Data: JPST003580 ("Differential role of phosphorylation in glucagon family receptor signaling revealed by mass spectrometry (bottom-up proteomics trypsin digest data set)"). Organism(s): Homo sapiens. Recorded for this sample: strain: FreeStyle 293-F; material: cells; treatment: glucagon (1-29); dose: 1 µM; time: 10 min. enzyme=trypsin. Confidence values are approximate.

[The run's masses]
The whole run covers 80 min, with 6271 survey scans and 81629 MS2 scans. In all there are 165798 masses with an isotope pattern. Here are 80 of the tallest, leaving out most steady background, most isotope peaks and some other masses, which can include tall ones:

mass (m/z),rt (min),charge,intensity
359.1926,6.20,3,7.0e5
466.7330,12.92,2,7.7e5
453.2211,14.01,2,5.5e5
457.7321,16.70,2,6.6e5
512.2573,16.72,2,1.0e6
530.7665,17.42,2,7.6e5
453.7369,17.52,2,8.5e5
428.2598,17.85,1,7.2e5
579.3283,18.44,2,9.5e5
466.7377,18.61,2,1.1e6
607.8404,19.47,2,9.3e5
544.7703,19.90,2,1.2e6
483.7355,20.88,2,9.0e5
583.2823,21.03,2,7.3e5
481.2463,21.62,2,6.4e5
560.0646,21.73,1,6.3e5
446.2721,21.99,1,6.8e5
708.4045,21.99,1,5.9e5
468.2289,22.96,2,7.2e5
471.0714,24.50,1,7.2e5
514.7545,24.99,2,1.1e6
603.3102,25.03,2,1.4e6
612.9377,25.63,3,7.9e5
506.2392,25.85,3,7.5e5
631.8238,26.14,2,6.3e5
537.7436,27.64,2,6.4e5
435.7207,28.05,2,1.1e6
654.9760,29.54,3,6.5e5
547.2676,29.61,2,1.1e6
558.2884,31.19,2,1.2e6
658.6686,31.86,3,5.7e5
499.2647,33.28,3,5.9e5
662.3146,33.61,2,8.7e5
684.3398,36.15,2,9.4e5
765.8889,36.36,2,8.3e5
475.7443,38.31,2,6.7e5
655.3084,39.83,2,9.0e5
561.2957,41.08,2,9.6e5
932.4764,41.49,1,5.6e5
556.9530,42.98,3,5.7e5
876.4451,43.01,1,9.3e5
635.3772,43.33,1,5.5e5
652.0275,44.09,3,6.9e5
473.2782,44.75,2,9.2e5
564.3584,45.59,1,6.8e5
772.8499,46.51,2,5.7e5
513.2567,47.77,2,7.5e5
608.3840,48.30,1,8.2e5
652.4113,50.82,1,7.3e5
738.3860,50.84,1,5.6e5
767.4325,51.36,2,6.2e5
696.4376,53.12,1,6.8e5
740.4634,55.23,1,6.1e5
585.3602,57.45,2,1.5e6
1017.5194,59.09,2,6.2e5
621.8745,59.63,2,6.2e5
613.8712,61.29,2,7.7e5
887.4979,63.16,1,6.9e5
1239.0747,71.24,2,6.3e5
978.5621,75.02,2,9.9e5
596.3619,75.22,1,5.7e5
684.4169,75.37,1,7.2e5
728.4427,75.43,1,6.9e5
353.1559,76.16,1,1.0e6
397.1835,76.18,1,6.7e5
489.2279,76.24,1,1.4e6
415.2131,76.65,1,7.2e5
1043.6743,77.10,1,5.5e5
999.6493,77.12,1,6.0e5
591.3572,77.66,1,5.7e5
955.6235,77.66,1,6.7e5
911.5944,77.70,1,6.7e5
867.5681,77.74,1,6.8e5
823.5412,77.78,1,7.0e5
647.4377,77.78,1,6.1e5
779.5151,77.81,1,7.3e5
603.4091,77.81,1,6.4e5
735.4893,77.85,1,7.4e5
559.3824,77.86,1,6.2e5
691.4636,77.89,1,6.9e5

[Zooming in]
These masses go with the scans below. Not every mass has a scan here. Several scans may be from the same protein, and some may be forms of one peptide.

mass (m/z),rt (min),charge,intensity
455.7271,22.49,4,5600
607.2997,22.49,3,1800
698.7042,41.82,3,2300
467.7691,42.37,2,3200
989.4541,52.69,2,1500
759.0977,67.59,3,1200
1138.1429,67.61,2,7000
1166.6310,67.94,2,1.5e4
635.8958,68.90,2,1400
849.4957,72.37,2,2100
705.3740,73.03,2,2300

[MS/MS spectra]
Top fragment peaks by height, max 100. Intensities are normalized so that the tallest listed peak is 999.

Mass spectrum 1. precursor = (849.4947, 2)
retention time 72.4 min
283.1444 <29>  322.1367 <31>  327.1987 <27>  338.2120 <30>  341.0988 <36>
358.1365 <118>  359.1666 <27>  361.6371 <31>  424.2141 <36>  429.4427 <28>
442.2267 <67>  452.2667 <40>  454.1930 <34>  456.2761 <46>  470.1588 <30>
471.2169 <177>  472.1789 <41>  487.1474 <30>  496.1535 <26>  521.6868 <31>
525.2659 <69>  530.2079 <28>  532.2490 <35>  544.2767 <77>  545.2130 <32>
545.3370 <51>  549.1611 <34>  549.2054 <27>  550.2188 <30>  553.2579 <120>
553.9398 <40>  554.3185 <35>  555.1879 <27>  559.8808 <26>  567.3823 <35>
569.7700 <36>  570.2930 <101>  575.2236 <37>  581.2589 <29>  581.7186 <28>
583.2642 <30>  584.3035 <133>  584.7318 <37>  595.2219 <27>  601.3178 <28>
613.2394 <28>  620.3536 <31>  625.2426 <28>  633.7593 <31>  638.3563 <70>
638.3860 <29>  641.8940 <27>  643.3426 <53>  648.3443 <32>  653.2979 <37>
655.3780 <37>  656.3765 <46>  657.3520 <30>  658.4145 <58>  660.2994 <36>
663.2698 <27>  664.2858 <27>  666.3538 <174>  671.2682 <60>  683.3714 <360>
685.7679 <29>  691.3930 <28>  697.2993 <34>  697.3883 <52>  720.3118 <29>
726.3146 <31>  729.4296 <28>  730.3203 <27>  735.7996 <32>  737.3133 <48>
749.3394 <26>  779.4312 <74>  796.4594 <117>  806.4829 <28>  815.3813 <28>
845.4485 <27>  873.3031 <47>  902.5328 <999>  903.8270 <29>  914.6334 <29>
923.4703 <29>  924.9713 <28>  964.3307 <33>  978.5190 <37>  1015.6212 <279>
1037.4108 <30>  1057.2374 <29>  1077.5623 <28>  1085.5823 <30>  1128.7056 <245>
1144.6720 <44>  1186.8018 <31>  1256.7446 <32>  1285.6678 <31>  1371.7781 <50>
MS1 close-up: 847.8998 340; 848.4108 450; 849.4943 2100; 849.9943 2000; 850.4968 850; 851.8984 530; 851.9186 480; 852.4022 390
Peak labels:
  327.20 b(3)
  358.14 internal NDQ
  424.21 b(4)-H2O
  442.23 b(4)
  471.22 internal NDQL
  544.28 internal PFIDA
  545.34 y(5)
  553.26 b(5)-NH3
  570.29 b(5)
  643.34 internal PFIDAV
  655.38 a(6)
  658.41 y(6)
  666.35 b(6)-NH3
  683.37 b(6)
  779.43 b(7)-NH3
  796.46 b(7)
  902.53 y(8)
  1015.62 y(9)
  1128.71 y(10)
  1256.74 y(11)
  1371.78 y(12)
Likeliest peptide: LVNDQLIPFIDAVLK, near certain

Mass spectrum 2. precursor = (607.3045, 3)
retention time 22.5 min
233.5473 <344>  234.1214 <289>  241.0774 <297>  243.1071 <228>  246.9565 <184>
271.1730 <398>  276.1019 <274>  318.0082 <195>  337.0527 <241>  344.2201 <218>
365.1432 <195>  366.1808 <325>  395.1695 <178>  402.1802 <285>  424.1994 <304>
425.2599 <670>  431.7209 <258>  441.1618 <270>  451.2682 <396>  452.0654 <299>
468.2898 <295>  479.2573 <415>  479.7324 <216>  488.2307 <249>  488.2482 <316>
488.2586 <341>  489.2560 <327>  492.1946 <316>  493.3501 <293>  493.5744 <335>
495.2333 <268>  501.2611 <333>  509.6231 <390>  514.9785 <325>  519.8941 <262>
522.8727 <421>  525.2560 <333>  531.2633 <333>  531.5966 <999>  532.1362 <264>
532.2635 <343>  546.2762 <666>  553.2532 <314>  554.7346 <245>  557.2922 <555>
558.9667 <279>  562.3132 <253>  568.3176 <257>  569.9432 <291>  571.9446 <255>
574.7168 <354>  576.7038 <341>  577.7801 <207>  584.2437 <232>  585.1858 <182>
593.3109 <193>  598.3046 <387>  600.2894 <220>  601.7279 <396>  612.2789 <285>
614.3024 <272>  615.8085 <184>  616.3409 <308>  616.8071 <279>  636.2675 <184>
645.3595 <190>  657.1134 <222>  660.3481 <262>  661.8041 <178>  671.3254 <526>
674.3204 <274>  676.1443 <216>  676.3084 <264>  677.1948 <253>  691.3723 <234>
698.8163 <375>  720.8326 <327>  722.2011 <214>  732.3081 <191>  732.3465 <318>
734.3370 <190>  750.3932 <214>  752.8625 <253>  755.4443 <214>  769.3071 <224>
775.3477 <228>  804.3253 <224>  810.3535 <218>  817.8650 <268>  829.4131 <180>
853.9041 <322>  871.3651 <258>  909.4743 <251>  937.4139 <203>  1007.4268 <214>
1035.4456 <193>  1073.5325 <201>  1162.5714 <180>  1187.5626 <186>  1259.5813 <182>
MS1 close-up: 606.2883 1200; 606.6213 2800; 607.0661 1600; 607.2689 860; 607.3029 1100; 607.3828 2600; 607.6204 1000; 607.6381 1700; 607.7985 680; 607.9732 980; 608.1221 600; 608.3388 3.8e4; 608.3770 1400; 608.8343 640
Peak labels:
  271.17 y(2)-NH3
  425.26 y(3)
  431.72 y(7)^2+
  451.27 a(4)
  479.26 b(4)
  479.73 b(8)^2+
  488.26 y(8)^2+
  531.26 y(13)^3+
  562.31 y(4)
  593.31 b(5)
  614.30 y(10)^2+
  671.33 y(11)^2+
  853.90 y(14)^2+
  1073.53 y(9)-NH3
Likeliest peptide: IDLHNHDLGENHHLR, long shot

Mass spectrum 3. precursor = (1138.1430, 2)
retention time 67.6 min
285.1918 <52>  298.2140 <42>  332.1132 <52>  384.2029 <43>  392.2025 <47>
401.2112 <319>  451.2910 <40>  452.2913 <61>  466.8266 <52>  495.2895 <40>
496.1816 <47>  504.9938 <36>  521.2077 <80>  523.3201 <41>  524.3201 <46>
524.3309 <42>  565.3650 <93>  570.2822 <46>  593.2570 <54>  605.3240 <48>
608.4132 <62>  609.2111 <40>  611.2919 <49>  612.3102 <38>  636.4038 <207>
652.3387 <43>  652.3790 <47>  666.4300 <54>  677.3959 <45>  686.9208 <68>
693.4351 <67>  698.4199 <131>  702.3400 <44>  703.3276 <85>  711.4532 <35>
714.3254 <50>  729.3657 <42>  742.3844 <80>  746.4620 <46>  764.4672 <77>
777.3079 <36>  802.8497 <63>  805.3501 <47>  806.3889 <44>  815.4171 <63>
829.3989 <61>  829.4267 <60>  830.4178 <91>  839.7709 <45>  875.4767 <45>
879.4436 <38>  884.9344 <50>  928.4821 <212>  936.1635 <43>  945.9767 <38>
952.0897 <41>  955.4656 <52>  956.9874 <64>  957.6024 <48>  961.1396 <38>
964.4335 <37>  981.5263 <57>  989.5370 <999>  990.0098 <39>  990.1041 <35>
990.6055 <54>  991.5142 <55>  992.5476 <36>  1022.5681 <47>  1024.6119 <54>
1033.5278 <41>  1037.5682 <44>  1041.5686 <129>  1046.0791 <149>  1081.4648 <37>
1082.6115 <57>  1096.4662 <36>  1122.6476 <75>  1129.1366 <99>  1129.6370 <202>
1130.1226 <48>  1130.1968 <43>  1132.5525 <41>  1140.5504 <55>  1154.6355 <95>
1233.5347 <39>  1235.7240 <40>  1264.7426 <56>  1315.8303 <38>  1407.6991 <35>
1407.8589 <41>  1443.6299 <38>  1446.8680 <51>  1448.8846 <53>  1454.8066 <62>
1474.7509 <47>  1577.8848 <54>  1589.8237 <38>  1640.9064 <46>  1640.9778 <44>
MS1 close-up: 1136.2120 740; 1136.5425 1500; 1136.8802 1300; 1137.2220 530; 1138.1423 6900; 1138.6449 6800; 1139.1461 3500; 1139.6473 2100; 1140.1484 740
Peak labels:
  298.21 b(3)
  401.21 y(3)
  452.29 b(5)
  565.37 b(6)
  608.41 a(7)
  636.40 b(7)
  693.44 b(8)
  742.38 y(6)
  746.46 b(9)-H2O
  764.47 b(9)
  829.43 y(7)
  928.48 y(8)
  989.54 y(20)^2+
  1022.57 b(12)
  1037.57 y(21)-NH3^2+
  1041.57 y(9)
  1046.08 y(21)^2+
  1129.14 p-H2O^2+
  1129.64 p-NH3^2+
  1154.64 y(10)
  1235.72 y(11)-H2O
  1446.87 b(16)
  1454.81 y(13)
Likeliest peptide: IAIPGLAGAGNSVLLVSNLNPER, near certain

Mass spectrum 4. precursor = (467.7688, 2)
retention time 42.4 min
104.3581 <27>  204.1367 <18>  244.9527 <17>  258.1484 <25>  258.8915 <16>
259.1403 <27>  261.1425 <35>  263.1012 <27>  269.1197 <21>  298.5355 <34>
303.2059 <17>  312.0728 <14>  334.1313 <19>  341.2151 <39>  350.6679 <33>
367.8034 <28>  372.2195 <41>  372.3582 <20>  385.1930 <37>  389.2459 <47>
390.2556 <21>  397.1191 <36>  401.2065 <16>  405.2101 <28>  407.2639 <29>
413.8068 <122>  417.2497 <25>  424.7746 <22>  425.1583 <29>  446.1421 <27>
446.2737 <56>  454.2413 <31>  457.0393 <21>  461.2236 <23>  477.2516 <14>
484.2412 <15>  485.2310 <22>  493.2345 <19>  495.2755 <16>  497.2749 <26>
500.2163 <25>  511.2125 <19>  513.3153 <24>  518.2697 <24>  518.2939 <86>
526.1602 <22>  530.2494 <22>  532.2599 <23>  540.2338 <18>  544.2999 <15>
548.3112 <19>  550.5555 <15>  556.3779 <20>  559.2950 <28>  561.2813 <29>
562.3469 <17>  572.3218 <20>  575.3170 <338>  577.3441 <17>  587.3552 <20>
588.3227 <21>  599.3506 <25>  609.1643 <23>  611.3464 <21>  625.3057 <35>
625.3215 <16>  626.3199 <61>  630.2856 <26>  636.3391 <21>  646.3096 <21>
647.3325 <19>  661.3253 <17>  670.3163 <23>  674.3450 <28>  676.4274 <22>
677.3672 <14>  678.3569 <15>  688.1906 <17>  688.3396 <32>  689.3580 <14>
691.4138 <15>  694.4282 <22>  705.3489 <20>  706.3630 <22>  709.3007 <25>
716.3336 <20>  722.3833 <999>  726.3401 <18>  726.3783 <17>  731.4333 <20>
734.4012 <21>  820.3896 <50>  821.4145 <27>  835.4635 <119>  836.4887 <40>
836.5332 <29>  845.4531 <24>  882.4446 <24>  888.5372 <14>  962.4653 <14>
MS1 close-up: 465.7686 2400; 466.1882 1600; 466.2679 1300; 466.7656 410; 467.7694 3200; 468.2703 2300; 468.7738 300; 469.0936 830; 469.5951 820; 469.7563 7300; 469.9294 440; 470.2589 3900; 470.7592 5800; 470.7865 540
Peak labels: no assignments
Likeliest peptide: no confident match

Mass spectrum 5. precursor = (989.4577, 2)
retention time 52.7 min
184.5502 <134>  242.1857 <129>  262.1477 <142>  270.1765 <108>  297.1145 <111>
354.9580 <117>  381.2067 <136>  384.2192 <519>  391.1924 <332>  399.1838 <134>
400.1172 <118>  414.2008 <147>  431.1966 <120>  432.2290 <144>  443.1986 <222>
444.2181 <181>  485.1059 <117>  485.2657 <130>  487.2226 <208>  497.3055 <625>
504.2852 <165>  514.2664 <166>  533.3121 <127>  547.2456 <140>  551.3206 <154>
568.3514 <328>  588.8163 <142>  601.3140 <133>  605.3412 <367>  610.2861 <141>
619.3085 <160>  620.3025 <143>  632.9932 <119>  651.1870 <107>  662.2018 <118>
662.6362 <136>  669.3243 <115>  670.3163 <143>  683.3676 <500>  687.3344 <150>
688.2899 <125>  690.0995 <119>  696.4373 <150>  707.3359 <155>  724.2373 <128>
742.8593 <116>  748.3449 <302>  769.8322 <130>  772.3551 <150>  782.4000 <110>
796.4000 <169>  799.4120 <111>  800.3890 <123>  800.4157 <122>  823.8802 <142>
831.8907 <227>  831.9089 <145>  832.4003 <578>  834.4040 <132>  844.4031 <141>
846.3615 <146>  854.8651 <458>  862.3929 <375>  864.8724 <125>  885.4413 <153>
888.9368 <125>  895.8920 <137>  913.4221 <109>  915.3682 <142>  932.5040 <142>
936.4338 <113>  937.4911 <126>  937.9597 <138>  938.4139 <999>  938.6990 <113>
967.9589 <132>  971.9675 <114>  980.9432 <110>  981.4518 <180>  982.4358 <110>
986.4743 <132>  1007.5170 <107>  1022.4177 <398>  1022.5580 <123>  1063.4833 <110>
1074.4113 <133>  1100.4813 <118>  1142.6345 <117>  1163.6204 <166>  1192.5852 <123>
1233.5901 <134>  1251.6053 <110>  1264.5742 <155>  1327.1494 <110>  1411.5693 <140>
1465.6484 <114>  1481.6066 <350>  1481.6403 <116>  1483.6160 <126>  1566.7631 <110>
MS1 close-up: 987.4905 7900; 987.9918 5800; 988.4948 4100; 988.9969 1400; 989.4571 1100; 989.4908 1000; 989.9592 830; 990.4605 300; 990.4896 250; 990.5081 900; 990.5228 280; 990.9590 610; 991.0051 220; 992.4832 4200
Peak labels:
  242.19 a(2)
  262.15 y(2)
  270.18 b(2)
  384.22 b(3)
  391.19 y(3)
  497.31 b(4)
  504.29 y(4)
  551.32 b(5)-NH3
  568.35 b(5)
  619.31 y(5)
  683.37 b(6)
  748.34 y(6)
  846.36 y(14)-NH3^2+
  854.87 y(14)^2+
  862.39 y(7)
  895.89 y(15)-NH3^2+
  980.94 p-NH3^2+
  981.45 p-NH3^2+ M+1
  1022.42 y(8)
  1481.61 y(12)
Likeliest peptide: [Carbamidomethyl]-LVNLADC[Carbamidomethyl]LC[Carbamidomethyl]NEDLESR, likely

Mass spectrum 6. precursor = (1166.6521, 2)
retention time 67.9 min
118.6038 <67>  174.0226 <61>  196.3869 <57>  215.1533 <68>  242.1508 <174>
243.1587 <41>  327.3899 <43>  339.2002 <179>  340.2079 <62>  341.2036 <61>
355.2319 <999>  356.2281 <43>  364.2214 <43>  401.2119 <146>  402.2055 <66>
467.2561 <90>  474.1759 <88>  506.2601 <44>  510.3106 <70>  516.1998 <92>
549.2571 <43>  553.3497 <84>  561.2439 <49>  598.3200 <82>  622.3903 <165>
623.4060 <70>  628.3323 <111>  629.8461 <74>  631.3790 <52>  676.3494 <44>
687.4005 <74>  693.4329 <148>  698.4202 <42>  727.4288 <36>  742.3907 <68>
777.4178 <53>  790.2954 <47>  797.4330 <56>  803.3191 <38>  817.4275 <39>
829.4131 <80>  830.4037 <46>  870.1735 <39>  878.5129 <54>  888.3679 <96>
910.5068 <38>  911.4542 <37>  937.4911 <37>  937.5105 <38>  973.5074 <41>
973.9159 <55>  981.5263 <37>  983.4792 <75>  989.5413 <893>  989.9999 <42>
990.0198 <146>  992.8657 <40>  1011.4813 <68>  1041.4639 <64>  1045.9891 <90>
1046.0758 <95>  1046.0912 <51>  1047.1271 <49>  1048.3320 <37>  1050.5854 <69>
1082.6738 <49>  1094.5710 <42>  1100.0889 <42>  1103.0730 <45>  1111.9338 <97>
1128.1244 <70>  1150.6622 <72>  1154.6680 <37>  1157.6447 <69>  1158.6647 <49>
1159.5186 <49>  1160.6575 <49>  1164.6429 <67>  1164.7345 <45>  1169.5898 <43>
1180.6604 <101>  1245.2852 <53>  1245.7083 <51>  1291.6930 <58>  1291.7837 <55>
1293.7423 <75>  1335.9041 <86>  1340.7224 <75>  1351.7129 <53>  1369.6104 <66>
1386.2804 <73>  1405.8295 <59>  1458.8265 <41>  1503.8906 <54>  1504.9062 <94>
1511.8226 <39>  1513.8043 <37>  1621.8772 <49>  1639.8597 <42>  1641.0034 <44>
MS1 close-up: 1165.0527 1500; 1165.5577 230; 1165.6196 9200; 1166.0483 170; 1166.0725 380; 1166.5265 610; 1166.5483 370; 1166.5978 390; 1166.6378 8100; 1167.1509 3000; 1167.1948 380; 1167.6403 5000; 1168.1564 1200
Against scan 3, this peptide measures about 57.02 Da heavier. Recurring here: that scan's y(3), y(6), y(7), y(20)^2+ and y(21)^2+. Moved by the same mass: scan 3's b(3) to 355.23, b(6) to 622.39, b(7) to 693.43, b(16) to 1503.89, y(13) to 1511.82 (y(14) here).
Peak labels:
  242.15 b(2)
  339.20 internal AIPG
  355.23 b(3)
  401.21 y(3)
  622.39 b(6)
  628.33 y(5)
  693.43 b(7)
  742.39 y(6)
  829.41 y(7)
  878.51 b(10)
  911.45 y(8)-NH3
  989.54 y(20)^2+
  1046.08 y(21)^2+
  1154.67 y(10)
  1157.64 p-H2O^2+
  1160.66 b(13)-H2O
  1503.89 b(16)
  1504.91 b(16) M+1
  1511.82 y(14)
  1621.88 y(16)-H2O
  1639.86 y(16)
Likeliest peptide: [Carbamidomethyl]-IAIPGLAGAGNSVLLVSNLNPER, likely

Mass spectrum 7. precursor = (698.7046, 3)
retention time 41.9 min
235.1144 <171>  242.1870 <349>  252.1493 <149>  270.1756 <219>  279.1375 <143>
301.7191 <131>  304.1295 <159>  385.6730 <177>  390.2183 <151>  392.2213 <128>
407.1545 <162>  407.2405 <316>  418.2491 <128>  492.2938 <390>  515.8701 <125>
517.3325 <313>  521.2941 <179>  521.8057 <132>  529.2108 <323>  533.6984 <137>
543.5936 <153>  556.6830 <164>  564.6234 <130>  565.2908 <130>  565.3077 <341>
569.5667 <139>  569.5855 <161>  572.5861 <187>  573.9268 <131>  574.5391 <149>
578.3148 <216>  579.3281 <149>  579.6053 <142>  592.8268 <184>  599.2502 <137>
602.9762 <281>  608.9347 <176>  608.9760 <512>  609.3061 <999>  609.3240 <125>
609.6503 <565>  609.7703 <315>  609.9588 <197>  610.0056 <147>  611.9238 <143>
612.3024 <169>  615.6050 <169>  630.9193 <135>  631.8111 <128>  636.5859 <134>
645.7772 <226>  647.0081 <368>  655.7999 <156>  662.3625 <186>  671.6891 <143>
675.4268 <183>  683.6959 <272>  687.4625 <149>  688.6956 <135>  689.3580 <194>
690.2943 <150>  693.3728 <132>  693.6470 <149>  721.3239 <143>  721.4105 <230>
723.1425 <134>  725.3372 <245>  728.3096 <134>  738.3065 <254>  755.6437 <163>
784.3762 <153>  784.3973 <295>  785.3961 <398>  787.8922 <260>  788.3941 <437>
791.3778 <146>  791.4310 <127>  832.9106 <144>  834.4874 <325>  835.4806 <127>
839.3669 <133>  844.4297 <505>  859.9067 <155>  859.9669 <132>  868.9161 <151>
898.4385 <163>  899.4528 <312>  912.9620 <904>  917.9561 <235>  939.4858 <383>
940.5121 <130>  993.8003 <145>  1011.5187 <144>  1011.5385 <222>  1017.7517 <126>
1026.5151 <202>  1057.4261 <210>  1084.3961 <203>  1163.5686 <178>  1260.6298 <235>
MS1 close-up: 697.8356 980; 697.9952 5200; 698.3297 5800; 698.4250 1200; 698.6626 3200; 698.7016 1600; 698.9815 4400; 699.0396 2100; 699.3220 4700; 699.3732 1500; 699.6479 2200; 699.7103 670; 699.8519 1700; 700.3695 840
Peak labels:
  242.19 a(2)
  407.24 b(3)
  517.33 y(5)
  578.31 b(10)^2+
  608.98 y(17)^3+
  609.31 y(17)^3+ M+1
  721.41 b(6)
  787.89 y(15)^2+
  788.39 y(15)^2+ M+1
  832.91 b(15)^2+
  834.49 b(7)
  844.43 y(16)^2+
  859.91 b(16)-NH3^2+
  912.96 y(17)^2+
  917.96 b(17)^2+
  939.49 y(9)
  1026.52 y(10)
  1163.57 y(11)
  1260.63 y(12)
Likeliest peptide: [Carbamidomethyl]-VIHLSNLPHSGYSDSAVLK, toss-up; alternatively VIH[Carbamidomethyl]LSNLPHSGYSDSAVLK, long shot

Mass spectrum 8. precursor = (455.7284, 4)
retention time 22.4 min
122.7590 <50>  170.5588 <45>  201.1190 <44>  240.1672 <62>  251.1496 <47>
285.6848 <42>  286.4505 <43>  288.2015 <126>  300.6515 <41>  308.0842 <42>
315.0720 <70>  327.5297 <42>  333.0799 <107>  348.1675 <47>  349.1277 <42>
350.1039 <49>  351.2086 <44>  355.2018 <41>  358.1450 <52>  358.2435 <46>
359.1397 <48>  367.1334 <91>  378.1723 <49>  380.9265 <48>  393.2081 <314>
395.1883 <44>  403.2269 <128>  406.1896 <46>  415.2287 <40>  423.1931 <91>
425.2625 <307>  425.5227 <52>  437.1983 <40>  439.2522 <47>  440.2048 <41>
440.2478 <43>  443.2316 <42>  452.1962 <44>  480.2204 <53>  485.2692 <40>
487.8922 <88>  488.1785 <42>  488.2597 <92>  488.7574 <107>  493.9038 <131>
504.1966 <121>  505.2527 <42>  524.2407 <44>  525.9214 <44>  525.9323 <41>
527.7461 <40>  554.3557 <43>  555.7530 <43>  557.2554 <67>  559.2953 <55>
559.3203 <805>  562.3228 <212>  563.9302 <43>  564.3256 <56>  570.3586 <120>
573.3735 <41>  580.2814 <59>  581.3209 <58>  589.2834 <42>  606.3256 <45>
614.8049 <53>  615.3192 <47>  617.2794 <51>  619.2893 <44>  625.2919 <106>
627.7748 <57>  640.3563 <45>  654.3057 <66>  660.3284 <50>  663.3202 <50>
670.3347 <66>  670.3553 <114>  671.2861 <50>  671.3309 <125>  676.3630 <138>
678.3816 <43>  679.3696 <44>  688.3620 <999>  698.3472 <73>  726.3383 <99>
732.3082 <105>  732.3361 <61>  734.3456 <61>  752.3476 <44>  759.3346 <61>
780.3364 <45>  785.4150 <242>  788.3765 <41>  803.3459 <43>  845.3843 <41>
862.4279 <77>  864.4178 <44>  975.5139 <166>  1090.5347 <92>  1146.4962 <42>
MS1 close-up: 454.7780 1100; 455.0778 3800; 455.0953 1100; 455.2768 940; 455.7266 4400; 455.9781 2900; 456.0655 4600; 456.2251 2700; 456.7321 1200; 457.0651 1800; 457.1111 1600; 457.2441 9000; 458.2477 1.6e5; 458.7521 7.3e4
Peak labels:
  288.20 y(2)
  423.19 b(7)^2+
  425.26 y(3)
  488.26 y(8)^2+
  488.76 y(8)^2+ M+1
  562.32 y(4)
  671.33 y(11)^2+
  676.36 y(5)
  788.38 y(6)-NH3
  845.38 b(7)
  862.43 y(7)
  975.51 y(8)
  1090.53 y(9)
Likeliest peptide: IDLHNHDLGENHHLR, near certain

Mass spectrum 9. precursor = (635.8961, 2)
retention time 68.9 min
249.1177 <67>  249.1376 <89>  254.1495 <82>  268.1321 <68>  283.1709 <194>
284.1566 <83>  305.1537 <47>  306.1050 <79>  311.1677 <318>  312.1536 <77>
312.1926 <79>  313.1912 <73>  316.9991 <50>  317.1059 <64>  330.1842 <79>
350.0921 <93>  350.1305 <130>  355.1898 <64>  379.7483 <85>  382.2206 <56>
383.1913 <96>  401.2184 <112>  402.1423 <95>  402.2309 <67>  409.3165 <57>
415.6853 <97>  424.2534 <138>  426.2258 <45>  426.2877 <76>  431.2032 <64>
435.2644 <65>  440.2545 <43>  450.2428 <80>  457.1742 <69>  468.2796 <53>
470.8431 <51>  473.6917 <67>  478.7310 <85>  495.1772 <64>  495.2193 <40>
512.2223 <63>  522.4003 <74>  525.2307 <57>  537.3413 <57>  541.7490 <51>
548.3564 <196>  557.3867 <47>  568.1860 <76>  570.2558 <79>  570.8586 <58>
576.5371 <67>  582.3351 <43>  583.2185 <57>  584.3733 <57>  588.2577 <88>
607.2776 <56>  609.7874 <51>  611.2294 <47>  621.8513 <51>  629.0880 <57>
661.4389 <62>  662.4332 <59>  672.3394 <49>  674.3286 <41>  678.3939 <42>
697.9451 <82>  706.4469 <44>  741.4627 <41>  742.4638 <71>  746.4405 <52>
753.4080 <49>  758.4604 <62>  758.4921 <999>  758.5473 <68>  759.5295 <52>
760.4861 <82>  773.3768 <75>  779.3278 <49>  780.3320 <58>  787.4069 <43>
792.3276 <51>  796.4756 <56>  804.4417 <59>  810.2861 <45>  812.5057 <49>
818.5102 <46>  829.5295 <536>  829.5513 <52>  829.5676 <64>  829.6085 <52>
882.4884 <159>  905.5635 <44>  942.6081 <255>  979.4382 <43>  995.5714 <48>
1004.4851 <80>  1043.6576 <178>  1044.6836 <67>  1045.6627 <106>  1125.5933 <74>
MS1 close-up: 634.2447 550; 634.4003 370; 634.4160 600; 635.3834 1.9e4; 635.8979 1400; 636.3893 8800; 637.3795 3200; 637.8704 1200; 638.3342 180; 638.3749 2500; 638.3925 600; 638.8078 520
Peak labels:
  311.17 b(3)-H2O
  312.15 b(3)-NH3
  379.75 y(6)^2+
  424.25 b(4)-H2O
  435.26 y(3)
  548.36 y(4)
  661.44 y(5)
  741.46 y(6)-NH3
  758.49 y(6)
  812.51 y(7)-NH3
  818.51 b(8)-H2O
  829.53 y(7)
  942.61 y(8)
  1043.66 y(9)
Likeliest peptide: LNTLAPLLLFR, near certain

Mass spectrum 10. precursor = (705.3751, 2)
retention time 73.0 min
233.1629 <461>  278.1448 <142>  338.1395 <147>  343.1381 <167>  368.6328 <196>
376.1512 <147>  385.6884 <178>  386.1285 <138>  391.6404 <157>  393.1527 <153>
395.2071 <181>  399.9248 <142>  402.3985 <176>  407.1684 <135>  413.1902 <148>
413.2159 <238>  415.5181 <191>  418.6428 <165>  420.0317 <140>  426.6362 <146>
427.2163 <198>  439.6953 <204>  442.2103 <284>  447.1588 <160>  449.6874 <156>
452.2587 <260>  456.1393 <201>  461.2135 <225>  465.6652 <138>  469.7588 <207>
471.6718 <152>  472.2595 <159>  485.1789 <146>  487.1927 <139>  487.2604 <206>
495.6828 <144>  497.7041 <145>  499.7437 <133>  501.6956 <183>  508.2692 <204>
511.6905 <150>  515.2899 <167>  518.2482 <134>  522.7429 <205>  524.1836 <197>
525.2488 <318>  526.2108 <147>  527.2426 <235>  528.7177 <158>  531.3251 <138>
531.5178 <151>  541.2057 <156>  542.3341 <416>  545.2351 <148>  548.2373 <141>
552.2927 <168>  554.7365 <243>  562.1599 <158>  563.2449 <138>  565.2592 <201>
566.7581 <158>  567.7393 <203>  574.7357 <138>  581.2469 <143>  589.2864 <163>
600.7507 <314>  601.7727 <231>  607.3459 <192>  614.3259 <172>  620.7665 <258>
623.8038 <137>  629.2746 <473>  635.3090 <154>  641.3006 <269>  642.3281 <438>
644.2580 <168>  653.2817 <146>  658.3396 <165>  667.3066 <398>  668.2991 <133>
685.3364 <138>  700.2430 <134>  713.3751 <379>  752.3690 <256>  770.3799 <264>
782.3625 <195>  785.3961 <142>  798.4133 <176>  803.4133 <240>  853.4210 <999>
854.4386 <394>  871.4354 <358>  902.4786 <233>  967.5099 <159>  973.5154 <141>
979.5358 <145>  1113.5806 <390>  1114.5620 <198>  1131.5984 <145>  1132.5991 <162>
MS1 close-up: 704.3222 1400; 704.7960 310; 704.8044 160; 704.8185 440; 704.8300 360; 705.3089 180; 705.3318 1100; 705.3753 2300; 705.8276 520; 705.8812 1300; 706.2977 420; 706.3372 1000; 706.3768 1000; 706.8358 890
Peak labels:
  233.16 a(2)
  508.27 y(5)
  542.33 b(5)
  607.35 y(6)
  785.40 b(7)-H2O
  803.41 b(7)
  902.48 b(8)
  973.52 b(9)
  1113.58 b(11)-H2O
  1131.60 b(11)
  1132.60 b(11) M+1
Likeliest peptide: IFPALC[Carbamidomethyl]TVAGTIF, likely

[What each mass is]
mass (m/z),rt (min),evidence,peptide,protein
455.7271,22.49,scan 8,IDLHNHDLGENHHLR,PTBP1
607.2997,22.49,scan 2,IDLHNHDLGENHHLR (only a guess),"PTBP1, if the peptide is right"
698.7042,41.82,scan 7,[Carbamidomethyl]-VIHLSNLPHSGYSDSAVLK (uncertain),"MATR3, if the peptide is right"
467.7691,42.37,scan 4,not assigned,-
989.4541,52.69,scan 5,[Carbamidomethyl]-LVNLADC[Carbamidomethyl]LC[Carbamidomethyl]NEDLESR (uncertain),"LTN1, if the peptide is right"
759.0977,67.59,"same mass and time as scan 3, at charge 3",IAIPGLAGAGNSVLLVSNLNPER,PTBP1
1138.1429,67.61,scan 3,IAIPGLAGAGNSVLLVSNLNPER,PTBP1
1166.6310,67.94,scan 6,[Carbamidomethyl]-IAIPGLAGAGNSVLLVSNLNPER (uncertain),"PTBP1, if the peptide is right"
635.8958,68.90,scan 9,LNTLAPLLLFR,LTN1
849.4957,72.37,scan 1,LVNDQLIPFIDAVLK,LTN1
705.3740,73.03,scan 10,IFPALC[Carbamidomethyl]TVAGTIF (uncertain),"CEPT1, if the peptide is right"

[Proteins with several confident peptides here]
- Scans 1 and 9: 2 peptides of E3 ubiquitin-protein ligase listerin (LTN1, O94822). These scans cover residues 433-447 and 1383-1393 of its 1766 residues. Scan 5 may belong here too.
- Scans 3 and 8: 2 peptides of Polypyrimidine tract-binding protein 1 (PTBP1, P26599). These scans cover residues 352-374 and 535-549 of its 557 residues. Scans 2 and 6 may belong here too.